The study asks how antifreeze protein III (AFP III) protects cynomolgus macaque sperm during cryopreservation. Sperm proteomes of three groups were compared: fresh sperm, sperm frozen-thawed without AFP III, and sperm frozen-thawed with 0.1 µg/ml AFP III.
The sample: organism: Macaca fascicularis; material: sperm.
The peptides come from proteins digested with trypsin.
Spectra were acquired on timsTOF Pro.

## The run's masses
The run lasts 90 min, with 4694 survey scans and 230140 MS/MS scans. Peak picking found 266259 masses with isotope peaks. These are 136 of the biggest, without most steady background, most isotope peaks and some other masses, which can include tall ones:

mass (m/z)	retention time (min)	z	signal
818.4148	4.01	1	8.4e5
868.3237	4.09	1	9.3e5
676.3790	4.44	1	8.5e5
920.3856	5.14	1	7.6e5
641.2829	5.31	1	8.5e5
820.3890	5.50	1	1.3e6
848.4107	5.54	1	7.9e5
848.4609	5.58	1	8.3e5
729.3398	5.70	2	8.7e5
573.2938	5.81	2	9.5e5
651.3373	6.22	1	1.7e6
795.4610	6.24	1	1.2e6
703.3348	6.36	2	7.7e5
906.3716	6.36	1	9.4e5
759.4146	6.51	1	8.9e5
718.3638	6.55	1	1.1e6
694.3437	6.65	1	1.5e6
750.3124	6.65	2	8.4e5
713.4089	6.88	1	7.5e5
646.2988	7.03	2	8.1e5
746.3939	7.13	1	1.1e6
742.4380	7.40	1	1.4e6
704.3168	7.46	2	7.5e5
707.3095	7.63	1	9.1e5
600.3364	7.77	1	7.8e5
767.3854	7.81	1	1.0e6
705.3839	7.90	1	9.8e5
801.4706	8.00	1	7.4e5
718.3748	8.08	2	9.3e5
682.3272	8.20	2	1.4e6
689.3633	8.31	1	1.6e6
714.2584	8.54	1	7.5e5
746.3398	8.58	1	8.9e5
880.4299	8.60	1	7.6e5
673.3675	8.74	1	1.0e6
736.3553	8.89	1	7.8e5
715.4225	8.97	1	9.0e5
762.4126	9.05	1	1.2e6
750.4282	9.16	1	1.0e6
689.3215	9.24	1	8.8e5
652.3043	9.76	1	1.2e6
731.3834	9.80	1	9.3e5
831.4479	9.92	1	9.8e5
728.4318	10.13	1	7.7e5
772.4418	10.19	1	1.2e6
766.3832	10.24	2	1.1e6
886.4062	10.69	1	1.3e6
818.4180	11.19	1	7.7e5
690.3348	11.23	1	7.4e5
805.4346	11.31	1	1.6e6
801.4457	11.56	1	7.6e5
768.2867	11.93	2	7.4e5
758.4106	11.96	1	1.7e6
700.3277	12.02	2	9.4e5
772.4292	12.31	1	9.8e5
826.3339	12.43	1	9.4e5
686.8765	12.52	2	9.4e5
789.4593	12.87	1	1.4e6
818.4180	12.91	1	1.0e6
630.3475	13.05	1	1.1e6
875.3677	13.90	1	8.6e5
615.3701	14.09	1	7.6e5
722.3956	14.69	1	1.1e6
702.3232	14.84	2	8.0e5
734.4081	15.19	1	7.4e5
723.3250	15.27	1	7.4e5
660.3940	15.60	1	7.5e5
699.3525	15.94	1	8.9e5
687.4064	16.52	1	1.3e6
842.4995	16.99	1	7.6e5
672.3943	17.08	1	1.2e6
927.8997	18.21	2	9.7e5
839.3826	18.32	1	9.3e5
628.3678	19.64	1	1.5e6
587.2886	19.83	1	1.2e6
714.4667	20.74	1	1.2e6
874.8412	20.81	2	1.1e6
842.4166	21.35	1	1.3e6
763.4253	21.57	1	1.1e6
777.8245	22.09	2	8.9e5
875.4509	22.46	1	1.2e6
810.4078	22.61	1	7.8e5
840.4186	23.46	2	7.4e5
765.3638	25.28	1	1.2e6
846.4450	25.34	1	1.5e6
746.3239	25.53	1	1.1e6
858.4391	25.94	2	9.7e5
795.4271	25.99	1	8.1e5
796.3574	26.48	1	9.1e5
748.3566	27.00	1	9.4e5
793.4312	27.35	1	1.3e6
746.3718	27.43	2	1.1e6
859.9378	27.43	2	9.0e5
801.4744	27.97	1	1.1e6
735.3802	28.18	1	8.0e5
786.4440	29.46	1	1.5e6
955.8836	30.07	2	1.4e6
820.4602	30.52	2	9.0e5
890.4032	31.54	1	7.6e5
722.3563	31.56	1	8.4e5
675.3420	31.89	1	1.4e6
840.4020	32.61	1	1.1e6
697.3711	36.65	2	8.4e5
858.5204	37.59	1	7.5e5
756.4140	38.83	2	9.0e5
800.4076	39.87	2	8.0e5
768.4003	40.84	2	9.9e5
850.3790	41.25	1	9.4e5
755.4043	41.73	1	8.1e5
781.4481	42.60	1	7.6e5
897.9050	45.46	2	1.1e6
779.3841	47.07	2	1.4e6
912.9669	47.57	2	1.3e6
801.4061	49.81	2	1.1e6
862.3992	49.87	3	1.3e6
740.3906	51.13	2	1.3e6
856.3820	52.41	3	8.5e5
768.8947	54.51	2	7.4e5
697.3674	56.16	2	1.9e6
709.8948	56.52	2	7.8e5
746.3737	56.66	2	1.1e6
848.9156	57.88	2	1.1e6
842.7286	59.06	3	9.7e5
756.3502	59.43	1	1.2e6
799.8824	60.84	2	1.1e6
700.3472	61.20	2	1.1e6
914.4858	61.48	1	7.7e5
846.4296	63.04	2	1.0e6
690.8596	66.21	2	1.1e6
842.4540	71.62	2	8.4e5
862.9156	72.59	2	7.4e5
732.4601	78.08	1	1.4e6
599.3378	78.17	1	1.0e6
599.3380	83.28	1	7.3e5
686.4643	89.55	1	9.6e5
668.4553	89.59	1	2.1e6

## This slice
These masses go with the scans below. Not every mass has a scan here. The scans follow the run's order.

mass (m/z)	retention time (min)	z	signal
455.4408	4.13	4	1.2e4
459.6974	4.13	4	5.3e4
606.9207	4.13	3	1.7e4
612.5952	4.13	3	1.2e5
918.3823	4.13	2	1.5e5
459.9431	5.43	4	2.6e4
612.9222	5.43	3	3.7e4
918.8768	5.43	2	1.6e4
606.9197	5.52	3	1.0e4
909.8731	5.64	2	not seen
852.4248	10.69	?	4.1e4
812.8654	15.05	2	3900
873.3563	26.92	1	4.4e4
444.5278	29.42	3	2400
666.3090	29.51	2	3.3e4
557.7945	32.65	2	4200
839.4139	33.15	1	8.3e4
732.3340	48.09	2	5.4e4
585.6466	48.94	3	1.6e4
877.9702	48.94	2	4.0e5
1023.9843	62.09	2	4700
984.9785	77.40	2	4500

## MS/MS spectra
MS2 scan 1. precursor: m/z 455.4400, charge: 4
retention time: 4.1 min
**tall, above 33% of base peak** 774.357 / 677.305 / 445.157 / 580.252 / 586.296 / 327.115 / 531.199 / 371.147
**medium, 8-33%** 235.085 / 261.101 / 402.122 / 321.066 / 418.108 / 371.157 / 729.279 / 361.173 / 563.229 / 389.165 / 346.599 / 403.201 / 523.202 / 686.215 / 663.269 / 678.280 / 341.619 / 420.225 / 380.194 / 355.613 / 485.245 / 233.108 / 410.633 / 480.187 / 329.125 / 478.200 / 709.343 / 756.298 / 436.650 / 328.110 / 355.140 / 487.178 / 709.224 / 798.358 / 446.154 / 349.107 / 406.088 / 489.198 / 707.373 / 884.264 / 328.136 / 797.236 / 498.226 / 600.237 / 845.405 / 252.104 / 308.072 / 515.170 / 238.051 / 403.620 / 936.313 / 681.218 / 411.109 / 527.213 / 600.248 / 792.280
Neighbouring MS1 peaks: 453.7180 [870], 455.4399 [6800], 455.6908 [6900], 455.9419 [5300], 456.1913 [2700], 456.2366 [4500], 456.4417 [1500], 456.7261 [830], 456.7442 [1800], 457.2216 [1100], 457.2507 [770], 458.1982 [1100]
What each peak is: 774.357 (y6); 677.305 (y5); 580.252 (y4); 531.199 (int PC(cam)C(cam)I); 402.122 (b6-NH3++); 371.157 (b3-H2O); 361.173 (a3); 563.229 (y4-NH3); 389.165 (b3); 346.599 (b5-NH3++); 403.201 (y3-NH3); 523.202 (b8++); 420.225 (y3); 410.633 (b6++); 355.140 (int PPC(cam)); 709.224 (b5); 252.104 (b2); 515.170 (int PPC(cam)C(cam))
Possible sequences:
#1 HNHC(cam)C(cam)Q(-nh3)PKPPC(cam)C(cam)IK 70%

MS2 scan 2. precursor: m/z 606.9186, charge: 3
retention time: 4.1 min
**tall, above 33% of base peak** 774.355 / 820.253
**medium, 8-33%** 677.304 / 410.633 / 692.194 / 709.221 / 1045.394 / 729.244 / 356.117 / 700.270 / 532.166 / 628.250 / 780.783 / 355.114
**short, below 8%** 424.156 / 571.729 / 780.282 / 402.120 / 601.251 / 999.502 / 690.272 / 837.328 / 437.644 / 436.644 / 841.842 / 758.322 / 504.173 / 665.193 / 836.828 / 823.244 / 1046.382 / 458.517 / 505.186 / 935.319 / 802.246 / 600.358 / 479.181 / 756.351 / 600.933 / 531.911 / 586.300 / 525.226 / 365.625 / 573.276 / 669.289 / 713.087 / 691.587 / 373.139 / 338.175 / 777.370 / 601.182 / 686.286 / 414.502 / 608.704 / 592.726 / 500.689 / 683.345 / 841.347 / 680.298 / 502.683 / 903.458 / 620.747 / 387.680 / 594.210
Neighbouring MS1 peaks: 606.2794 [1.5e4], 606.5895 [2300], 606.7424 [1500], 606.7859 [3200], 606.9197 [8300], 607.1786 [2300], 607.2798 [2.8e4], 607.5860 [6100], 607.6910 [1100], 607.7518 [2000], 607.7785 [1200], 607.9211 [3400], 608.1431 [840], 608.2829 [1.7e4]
What each peak is: 774.355 (y6); 820.253 (b6); 677.304 (y5); 410.633 (b6++); 692.194 (b5); 1045.394 (b8); 700.270 (b11++); 532.166 (b4); 628.250 (int PPC(cam)C(cam)I); 780.783 (b12++ M+1); 355.114 (b3-NH3); 571.729 (b9++); 780.282 (b12++); 402.120 (b6-NH3++); 601.251 (prec-NH3+++); 999.502 (y8); 837.328 (b13++ M+1); 841.842 (y13++ M+1); 504.173 (a4); 836.828 (b13++); 802.246 (b6-H2O); 841.347 (y13++); 387.680 (y6++)
Possible sequences:
#1 HN(-nh3)HC(cam)C(cam)QPKPPC(cam)C(cam)IK 55%
#2 HNHC(cam)C(cam)Q(-nh3)PKPPC(cam)C(cam)IK 20%
Same sequence; the site is what is uncertain.

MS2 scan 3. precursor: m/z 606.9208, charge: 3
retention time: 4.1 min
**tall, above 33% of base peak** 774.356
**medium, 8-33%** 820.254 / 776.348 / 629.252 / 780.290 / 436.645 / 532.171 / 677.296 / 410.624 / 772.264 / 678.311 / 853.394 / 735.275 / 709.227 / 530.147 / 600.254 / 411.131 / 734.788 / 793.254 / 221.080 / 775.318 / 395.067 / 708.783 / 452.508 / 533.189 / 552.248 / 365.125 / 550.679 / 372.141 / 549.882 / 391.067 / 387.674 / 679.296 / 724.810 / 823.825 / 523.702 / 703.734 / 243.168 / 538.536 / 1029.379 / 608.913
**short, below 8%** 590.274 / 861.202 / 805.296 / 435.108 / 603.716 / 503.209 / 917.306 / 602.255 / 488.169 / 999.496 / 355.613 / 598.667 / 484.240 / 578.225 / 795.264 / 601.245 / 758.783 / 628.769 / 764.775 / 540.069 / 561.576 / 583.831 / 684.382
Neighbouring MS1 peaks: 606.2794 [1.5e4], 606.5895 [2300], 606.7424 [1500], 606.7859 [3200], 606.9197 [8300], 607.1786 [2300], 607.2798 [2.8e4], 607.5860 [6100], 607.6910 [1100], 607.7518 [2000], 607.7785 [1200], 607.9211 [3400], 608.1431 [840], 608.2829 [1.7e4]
What each peak is: 774.356 (y6); 820.254 (b6); 780.290 (b12++); 532.171 (b4); 677.296 (y5); 410.624 (b6++); 372.141 (b3); 243.168 (y2-NH3); 917.306 (b7); 999.496 (y8); 601.245 (prec-NH3+++)
Possible sequences:
#1 HN(-nh3)HC(cam)C(cam)QPKPPC(cam)C(cam)IK 30%
#2 HNHC(cam)C(cam)Q(-nh3)PKPPC(cam)C(cam)IK 5%
Same sequence; the site is what is uncertain.

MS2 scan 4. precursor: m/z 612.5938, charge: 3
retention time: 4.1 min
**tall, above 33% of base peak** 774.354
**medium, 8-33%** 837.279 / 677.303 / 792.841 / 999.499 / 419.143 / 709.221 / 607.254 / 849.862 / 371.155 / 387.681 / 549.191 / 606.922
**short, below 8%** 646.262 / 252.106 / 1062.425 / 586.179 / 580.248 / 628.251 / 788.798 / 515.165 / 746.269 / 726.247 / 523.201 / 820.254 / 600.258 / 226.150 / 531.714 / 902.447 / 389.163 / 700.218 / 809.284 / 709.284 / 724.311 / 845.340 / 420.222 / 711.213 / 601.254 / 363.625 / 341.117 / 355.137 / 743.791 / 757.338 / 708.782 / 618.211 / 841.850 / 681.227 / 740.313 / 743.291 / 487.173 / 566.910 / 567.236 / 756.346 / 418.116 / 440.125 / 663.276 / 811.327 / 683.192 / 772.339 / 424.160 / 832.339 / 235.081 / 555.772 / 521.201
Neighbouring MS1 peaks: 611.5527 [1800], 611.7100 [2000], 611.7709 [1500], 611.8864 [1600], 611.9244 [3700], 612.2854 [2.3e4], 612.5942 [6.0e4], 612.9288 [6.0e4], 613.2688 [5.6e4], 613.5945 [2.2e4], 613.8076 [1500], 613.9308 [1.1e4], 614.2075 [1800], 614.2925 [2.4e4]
What each peak is: 774.354 (y6); 837.279 (b6); 677.303 (y5); 792.841 (y12++); 999.499 (y8); 419.143 (b6++); 709.221 (b5); 607.254 (prec-NH3+++ M+1); 849.862 (y13++); 371.155 (b3-H2O); 387.681 (y6++); 549.191 (b4); 606.922 (prec-NH3+++); 252.106 (b2); 1062.425 (b8); 586.179 (int HC(cam)C(cam)Q); 580.248 (y4); 628.251 (int PPC(cam)C(cam)I); 788.798 (b12++); 515.165 (int PPC(cam)C(cam)); 523.201 (b8-NH3++); 820.254 (b6-NH3); 226.150 (int PK); 531.714 (b8++); 902.447 (y7); 389.163 (b3); 809.284 (a6); 709.284 (b11++ M+1); 724.311 (y11++); 845.340 (b13++); 420.222 (y3); 355.137 (int PPC(cam)); 708.782 (b11++); 681.227 (a5); 740.313 (int PKPPC(cam)C(cam)); 566.910 (y13+++); 418.116 (int PC(cam)C(cam)); 235.081 (b2-NH3); 555.772 (y9-NH3++); 521.201 (a4)
Possible sequences:
#1 HNHC(cam)C(cam)QPKPPC(cam)C(cam)IK 99%

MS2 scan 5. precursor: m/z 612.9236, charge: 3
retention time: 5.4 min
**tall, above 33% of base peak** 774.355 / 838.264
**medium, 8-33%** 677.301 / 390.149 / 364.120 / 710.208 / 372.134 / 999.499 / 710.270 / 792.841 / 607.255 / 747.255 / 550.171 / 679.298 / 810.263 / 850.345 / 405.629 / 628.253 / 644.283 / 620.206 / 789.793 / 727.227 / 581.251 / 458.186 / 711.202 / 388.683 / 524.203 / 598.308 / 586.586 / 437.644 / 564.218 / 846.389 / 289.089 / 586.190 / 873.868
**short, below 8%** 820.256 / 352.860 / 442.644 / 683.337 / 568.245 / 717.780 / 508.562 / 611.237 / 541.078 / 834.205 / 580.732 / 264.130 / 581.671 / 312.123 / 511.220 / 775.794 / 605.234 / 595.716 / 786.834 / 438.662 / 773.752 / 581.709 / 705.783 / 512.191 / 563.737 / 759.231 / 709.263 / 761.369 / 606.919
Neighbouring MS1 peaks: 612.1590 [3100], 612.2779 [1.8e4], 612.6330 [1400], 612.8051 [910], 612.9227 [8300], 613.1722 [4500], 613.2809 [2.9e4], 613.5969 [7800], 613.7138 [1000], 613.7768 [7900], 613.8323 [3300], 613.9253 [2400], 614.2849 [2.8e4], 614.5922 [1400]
Compared with scan 4, this peptide measures about 0.99 Da heavier. The peaks in common include that scan's y5, y6, y8 and y12++. Shifted by that mass, divided by the ion's charge: scan 4's b3 to 390.149, b4 to 550.171, b5 to 710.208, b6 to 838.264, y13++ to 850.345.
What each peak is: 774.355 (y6); 838.264 (b6); 677.301 (y5); 390.149 (b3); 710.208 (b5); 372.134 (b3-H2O); 999.499 (y8); 792.841 (y12++); 607.255 (prec-NH3+++); 550.171 (b4); 810.263 (a6); 850.345 (y13++); 628.253 (int PPC(cam)C(cam)I); 820.256 (b6-H2O); 580.732 (b9++); 606.919 (prec-H2O+++)
Possible sequences:
#1 HN(deam)HC(cam)C(cam)QPKPPC(cam)C(cam)IK 90%

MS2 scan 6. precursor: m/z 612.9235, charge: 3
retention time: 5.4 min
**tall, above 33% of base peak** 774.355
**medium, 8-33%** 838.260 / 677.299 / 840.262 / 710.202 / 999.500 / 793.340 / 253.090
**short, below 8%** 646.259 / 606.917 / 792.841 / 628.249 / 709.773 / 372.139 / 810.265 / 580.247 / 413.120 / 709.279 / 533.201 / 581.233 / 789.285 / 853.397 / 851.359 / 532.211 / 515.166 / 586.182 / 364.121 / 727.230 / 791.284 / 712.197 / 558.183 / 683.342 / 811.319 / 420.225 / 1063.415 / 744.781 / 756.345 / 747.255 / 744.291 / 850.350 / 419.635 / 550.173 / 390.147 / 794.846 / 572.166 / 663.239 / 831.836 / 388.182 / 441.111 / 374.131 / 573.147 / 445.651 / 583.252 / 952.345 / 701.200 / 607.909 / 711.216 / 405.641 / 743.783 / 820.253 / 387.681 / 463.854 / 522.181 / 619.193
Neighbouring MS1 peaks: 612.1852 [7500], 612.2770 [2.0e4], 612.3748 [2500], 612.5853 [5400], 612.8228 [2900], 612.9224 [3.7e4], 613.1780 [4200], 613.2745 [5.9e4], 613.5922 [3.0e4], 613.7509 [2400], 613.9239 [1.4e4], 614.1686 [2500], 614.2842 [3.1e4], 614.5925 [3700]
The same precursor as scan 5 and at about the same time. The peaks in common include that scan's b4, b5, b6, y5, y6, y8, y12++ and y13++.
What each peak is: 774.355 (y6); 838.260 (b6); 677.299 (y5); 710.202 (b5); 999.500 (y8); 793.340 (y12++ M+1); 253.090 (b2); 606.917 (prec-H2O+++); 792.841 (y12++); 628.249 (int PPC(cam)C(cam)I); 372.139 (b3-H2O); 810.265 (a6); 580.247 (y4); 413.120 (int N(deam)HC(cam)); 709.279 (b11++); 789.285 (b12++); 532.211 (b8++); 515.166 (int PPC(cam)C(cam)); 586.182 (int HC(cam)C(cam)Q); 420.225 (y3); 1063.415 (b8); 850.350 (y13++); 419.635 (b6++); 550.173 (b4); 390.147 (b3); 573.147 (int N(deam)HC(cam)C(cam)); 820.253 (b6-H2O); 387.681 (y6++); 522.181 (a4)
Possible sequences:
#1 HN(deam)HC(cam)C(cam)QPKPPC(cam)C(cam)IK 99%

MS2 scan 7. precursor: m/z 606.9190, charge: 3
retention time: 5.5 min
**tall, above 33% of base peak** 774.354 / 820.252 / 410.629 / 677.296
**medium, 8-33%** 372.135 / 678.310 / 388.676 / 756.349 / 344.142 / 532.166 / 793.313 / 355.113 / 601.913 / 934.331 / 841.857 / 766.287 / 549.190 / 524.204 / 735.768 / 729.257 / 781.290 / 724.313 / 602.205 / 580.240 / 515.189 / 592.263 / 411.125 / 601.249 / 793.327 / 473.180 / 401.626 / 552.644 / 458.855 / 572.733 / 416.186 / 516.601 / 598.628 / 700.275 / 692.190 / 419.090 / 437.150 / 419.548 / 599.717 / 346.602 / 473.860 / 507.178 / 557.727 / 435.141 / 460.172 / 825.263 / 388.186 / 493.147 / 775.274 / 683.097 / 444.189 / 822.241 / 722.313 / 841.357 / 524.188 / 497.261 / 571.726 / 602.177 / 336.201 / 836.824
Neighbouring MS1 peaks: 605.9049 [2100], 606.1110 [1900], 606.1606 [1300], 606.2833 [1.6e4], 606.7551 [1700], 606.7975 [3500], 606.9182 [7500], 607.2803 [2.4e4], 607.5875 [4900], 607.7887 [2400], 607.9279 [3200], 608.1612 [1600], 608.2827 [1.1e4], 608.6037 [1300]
Compared with scan 4, this peptide measures about 17.02 Da lighter. Shared peaks include that scan's y5, y6 and y11++. Shifted by that mass, divided by the ion's charge: scan 4's b3 to 372.135, b4 to 532.166, b5 to 692.190, b6 to 820.252, b6++ to 410.629.
What each peak is: 774.354 (y6); 820.252 (b6); 410.629 (b6++); 677.296 (y5); 372.135 (b3); 344.142 (a3); 532.166 (b4); 355.113 (b3-NH3); 841.857 (y13++ M+1); 724.313 (y11++); 601.249 (prec-NH3+++); 401.626 (b6-H2O++); 700.275 (b11++); 692.190 (b5); 346.602 (b5++); 841.357 (y13++); 571.726 (b9++); 836.824 (b13++)
Possible sequences:
#1 HN(-nh3)HC(cam)C(cam)QPKPPC(cam)C(cam)IK 70%

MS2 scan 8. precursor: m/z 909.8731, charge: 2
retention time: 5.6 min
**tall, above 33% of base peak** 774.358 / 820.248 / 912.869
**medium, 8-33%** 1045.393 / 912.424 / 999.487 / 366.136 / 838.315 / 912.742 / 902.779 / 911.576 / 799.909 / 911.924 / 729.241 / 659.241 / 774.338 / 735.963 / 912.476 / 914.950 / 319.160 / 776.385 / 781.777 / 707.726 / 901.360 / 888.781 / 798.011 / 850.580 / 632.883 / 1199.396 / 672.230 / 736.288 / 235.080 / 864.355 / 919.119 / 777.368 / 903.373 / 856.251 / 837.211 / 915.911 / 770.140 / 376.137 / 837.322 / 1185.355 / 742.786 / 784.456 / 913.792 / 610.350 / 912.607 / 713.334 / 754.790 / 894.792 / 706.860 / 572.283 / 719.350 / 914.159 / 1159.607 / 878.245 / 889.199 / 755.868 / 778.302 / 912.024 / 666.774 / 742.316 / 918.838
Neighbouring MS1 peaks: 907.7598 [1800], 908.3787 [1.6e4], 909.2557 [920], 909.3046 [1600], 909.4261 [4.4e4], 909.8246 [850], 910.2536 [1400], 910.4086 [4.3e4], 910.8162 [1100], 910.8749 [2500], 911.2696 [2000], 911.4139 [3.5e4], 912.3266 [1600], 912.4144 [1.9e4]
What each peak is: none
Possible sequences: unassigned

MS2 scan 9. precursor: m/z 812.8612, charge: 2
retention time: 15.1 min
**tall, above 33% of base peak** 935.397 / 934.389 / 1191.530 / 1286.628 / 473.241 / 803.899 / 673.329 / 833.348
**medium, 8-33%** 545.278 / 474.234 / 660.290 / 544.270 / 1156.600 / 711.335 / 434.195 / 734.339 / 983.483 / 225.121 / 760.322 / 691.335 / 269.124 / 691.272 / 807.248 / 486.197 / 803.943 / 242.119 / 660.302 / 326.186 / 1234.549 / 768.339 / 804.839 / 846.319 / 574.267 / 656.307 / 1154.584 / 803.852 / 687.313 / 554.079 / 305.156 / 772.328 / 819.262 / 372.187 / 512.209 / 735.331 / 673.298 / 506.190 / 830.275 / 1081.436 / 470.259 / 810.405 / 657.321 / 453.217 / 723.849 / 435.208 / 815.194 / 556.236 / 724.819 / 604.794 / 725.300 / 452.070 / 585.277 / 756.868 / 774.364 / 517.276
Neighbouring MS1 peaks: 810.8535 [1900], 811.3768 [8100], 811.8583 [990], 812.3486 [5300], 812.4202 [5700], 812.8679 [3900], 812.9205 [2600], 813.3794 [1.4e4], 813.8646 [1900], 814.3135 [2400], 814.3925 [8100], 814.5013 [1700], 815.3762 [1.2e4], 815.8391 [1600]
What each peak is: 935.397 (b9-NH3); 934.389 (y8); 1191.530 (y11); 473.241 (y4); 673.329 (y6); 833.348 (y7); 544.270 (y5); 434.195 (b4); 691.335 (b7); 660.302 (y12++); 768.339 (y14-H2O++); 574.267 (b6-H2O); 656.307 (y6-NH3); 803.852 (prec-H2O++); 1081.436 (b10); 724.819 (y13-H2O++); 774.364 (b8-H2O)
Possible sequences:
#1 ASFQGTVTC(cam)EAPNSR 85%

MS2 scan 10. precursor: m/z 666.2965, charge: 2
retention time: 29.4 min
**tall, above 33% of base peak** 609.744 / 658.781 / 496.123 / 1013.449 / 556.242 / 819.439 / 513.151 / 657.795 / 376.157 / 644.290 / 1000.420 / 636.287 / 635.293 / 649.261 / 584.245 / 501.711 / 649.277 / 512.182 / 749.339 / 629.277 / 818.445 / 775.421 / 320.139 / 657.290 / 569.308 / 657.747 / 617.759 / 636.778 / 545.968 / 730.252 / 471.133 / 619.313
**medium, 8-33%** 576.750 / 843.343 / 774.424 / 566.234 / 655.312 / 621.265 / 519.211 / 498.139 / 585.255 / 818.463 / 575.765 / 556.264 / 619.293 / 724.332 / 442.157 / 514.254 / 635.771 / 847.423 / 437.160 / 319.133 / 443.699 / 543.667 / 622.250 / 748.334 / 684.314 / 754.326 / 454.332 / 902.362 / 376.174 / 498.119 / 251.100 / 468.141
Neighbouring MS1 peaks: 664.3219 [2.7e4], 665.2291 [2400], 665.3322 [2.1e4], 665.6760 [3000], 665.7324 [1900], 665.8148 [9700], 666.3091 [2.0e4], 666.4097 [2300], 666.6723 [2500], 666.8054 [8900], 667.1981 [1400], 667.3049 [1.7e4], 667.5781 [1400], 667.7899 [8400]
What each peak is: 609.744 (y10++); 1013.449 (b9); 376.157 (y3); 1000.420 (y8); 584.245 (b5); 649.277 (y5); 657.290 (prec-H2O++); 843.343 (b7); 566.234 (y9++); 575.765 (b10++); 319.133 (y2); 748.334 (y6)
Possible sequences:
#1 LSMDHVC(cam)LGHY 90%

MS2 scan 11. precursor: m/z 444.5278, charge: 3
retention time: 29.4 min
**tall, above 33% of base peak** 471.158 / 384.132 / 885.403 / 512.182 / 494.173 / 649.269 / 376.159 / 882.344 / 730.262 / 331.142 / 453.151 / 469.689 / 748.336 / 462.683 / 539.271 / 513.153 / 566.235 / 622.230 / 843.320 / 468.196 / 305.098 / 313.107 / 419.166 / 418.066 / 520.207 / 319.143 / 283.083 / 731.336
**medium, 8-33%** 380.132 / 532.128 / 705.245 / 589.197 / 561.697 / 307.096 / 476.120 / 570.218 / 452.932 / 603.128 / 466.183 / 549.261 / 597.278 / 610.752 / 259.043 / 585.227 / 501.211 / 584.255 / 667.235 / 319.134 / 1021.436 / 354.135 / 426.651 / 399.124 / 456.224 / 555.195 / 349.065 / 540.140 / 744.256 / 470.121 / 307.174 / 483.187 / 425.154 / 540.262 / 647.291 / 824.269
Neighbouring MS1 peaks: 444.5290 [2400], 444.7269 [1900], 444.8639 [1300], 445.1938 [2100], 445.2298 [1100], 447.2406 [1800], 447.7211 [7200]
Same neutral mass as scan 10, at another charge and at about the same time. The peaks in common include that scan's b5, y3, y5, y6 and y9++.
What each peak is: 885.403 (y7); 649.269 (y5); 376.159 (y3); 748.336 (y6); 566.235 (y9++); 319.143 (y2); 584.255 (b5)
Possible sequences:
#1 LSMDHVC(cam)LGHY 90%

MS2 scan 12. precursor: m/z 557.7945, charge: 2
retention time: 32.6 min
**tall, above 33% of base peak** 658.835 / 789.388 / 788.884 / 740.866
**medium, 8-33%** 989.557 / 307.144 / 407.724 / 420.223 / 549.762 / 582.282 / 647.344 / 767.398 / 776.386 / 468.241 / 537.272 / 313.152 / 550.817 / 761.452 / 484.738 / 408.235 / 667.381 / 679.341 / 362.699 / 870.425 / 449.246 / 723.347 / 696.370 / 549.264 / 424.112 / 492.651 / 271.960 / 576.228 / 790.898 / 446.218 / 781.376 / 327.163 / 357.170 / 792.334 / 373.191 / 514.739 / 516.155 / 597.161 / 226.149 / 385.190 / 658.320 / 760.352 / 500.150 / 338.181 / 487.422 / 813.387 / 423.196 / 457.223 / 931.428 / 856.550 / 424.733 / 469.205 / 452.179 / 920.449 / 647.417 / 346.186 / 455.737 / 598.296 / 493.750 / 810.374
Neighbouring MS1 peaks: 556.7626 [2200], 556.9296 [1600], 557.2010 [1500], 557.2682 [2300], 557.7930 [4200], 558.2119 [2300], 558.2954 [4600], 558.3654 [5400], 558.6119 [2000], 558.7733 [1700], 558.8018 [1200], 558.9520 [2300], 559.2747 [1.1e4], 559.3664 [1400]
What each peak is: 307.144 (y2); 420.223 (y3); 582.282 (b5); 647.344 (y5); 776.386 (y6); 468.241 (b4)
Possible sequences:
#1 PQLENLLC(cam)K 60%

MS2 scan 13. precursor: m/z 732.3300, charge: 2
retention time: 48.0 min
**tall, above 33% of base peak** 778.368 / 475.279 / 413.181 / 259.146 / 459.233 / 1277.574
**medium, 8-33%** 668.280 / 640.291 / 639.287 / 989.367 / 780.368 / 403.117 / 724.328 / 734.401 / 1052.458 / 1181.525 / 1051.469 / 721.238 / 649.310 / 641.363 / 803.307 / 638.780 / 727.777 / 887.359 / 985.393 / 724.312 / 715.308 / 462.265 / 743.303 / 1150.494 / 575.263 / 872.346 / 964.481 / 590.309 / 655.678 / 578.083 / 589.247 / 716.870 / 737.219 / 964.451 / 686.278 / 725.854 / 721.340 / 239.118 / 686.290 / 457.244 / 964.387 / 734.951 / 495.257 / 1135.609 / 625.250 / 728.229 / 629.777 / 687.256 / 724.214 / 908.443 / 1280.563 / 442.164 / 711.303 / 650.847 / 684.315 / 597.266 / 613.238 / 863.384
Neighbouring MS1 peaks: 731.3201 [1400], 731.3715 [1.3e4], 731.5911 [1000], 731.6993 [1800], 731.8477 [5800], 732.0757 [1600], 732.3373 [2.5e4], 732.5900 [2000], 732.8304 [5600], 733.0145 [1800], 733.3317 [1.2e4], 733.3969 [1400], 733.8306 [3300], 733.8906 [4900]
What each peak is: 778.368 (y7); 475.279 (y4); 413.181 (b3); 1277.574 (y11); 668.280 (b5-H2O); 639.287 (y11++); 989.367 (b8); 1051.469 (y9); 715.308 (a6); 743.303 (b6); 590.309 (y5); 964.451 (y8); 721.340 (y6); 686.290 (b5)
Possible sequences:
#1 WPESWGMDSLQK 99%

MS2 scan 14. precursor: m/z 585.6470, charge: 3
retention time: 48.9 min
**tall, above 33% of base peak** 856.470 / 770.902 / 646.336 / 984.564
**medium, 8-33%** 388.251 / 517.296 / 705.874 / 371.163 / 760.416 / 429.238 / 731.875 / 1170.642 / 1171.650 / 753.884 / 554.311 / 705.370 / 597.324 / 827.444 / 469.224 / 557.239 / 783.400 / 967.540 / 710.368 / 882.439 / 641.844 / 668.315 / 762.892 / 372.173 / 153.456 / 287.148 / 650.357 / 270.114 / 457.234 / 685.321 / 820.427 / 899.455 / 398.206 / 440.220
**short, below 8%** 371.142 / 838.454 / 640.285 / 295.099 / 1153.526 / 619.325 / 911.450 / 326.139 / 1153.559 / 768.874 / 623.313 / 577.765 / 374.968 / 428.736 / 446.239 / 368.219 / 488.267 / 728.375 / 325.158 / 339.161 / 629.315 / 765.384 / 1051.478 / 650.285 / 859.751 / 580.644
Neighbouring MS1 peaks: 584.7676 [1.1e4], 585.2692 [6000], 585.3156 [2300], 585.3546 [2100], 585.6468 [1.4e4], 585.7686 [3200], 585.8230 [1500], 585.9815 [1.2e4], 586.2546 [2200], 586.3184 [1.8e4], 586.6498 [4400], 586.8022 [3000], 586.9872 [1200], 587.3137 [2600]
What each peak is: 856.470 (y7); 770.902 (y12++); 646.336 (y5); 984.564 (y8); 388.251 (y3); 517.296 (y4); 705.874 (y11-NH3++ M+1); 371.163 (int NQQ); 429.238 (a4); 731.875 (b12-H2O++); 1170.642 (y9); 1171.650 (y9 M+1); 705.370 (y11-NH3++); 827.444 (y13++); 469.224 (int PIEE); 557.239 (int NQQW); 967.540 (y8-NH3); 710.368 (int PIEELQ); 882.439 (b7-NH3); 372.173 (int IEE); 457.234 (b4); 838.454 (y7-H2O); 428.736 (y7++)
Possible sequences:
#1 TINQQWKPIEELQK 99%

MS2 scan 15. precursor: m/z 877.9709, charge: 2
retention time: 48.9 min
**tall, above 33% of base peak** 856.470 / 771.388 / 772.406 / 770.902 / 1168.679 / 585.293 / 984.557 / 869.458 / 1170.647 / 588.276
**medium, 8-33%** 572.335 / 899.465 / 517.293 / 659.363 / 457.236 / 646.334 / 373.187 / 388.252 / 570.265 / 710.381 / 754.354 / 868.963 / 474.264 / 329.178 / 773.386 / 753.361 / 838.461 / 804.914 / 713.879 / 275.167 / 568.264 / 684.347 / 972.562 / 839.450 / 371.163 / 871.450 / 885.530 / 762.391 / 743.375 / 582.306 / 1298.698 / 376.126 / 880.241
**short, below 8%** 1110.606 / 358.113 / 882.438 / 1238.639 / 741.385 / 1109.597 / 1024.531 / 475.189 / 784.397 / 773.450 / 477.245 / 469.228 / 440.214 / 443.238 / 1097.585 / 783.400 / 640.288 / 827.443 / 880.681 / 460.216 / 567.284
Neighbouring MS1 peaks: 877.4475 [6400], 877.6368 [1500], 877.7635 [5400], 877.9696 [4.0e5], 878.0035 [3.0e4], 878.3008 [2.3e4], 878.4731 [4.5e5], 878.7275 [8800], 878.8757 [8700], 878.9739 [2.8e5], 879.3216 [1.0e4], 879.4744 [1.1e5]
The same neutral mass as scan 14, in a different charge state and at about the same time. Shared peaks include scan 14's y3, y4, y5, y7, y8, y9, y12++ and y13++.
What each peak is: 856.470 (y7); 770.902 (y12++); 585.293 (b5); 984.557 (y8); 869.458 (prec-NH3++); 1170.647 (y9); 899.465 (b7); 517.293 (y4); 457.236 (b4); 646.334 (y5); 388.252 (y3); 868.963 (prec-H2O++); 329.178 (b3); 753.361 (b6-H2O); 838.461 (y7-H2O); 804.914 (b13++); 713.879 (y11++); 275.167 (y2); 568.264 (b5-NH3); 684.347 (b11++); 839.450 (y7-NH3); 371.163 (int NQQ); 762.391 (y12-NH3++); 582.306 (int PIEEL); 1298.698 (y10); 1110.606 (b9 M+1); 882.438 (b7-NH3); 1238.639 (b10); 1109.597 (b9); 469.228 (int PIEE); 440.214 (b4-NH3); 443.238 (int QWK); 827.443 (y13++); 567.284 (b5-H2O)
Possible sequences:
#1 TINQQWKPIEELQK 99%

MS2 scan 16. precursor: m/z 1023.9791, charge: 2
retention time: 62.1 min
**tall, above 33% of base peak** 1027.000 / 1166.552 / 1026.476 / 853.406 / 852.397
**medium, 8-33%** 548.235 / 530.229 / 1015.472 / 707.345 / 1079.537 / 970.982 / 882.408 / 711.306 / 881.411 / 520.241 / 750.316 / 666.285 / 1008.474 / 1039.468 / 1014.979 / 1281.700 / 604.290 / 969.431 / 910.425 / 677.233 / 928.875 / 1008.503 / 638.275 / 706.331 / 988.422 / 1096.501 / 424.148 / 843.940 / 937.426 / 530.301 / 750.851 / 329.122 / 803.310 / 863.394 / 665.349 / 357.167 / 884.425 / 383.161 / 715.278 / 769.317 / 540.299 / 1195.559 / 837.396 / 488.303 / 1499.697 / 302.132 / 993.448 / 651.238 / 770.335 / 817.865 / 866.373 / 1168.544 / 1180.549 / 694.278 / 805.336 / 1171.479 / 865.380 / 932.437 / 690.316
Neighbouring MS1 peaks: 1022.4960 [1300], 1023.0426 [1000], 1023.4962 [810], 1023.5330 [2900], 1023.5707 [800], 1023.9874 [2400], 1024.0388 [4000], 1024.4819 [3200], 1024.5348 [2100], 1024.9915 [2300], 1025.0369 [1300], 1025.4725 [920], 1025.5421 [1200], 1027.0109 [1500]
What each peak is: 1166.552 (y11); 853.406 (y7 M+1); 852.397 (y7); 548.235 (b5); 530.229 (b5-H2O); 1015.472 (prec-NH3++); 1079.537 (y10); 882.408 (b8 M+1); 711.306 (b6); 881.411 (b8); 750.316 (b7-H2O); 1039.468 (b10); 1014.979 (prec-H2O++); 604.290 (y5); 1008.503 (y9); 1096.501 (b11); 863.394 (b8-H2O); 383.161 (b4-H2O); 1195.559 (b12); 694.278 (b6-NH3)
Possible sequences:
#1 ANNTFYGLSAGVFTNDIDK 90%

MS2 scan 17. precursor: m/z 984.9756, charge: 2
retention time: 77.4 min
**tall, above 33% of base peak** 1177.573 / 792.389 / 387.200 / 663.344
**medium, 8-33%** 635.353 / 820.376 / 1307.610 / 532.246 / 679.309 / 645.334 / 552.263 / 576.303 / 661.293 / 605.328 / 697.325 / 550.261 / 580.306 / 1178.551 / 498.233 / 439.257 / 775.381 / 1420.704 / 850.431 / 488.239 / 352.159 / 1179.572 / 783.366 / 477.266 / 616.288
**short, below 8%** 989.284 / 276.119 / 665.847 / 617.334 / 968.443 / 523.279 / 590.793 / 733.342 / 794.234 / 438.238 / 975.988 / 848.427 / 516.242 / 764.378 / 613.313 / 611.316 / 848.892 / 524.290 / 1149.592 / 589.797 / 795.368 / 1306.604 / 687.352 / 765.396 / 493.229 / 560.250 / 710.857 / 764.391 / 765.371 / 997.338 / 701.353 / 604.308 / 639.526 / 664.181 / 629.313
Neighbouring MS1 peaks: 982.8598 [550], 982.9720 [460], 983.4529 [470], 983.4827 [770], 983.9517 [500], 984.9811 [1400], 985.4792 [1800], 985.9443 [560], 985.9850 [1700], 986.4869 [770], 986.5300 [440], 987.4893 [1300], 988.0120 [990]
What each peak is: 1177.573 (y10); 792.389 (b6); 387.200 (b3); 663.344 (b5); 635.353 (a5); 820.376 (y7); 532.246 (b4-H2O); 645.334 (b5-H2O); 550.261 (b4); 783.366 (y13-NH3++); 733.342 (y6); 975.988 (prec-H2O++); 848.427 (y14++); 1149.592 (b9); 1306.604 (y11); 764.391 (a6); 701.353 (y12-H2O++)
Possible sequences:
#1 SWLYLEPIFSSEDINR 90%

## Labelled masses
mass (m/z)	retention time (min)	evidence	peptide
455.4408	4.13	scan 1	HNHC(cam)C(cam)Q(-nh3)PKPPC(cam)C(cam)IK (uncertain)
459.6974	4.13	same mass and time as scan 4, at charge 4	HNHC(cam)C(cam)QPKPPC(cam)C(cam)IK
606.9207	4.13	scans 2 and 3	HN(-nh3)HC(cam)C(cam)QPKPPC(cam)C(cam)IK (uncertain)
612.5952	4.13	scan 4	HNHC(cam)C(cam)QPKPPC(cam)C(cam)IK
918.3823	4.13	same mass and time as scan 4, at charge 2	HNHC(cam)C(cam)QPKPPC(cam)C(cam)IK
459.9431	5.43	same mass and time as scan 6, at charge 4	HN(deam)HC(cam)C(cam)QPKPPC(cam)C(cam)IK
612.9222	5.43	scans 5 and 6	HN(deam)HC(cam)C(cam)QPKPPC(cam)C(cam)IK
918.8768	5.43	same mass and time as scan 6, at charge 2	HN(deam)HC(cam)C(cam)QPKPPC(cam)C(cam)IK
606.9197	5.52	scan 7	HN(-nh3)HC(cam)C(cam)QPKPPC(cam)C(cam)IK (uncertain)
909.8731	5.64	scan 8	no label
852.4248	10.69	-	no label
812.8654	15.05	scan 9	ASFQGTVTC(cam)EAPNSR
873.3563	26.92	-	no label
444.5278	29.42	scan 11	LSMDHVC(cam)LGHY
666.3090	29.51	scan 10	LSMDHVC(cam)LGHY
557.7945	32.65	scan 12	PQLENLLC(cam)K (uncertain)
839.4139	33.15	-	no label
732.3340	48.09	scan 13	WPESWGMDSLQK
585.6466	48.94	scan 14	TINQQWKPIEELQK
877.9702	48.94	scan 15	TINQQWKPIEELQK
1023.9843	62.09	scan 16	ANNTFYGLSAGVFTNDIDK
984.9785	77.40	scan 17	SWLYLEPIFSSEDINR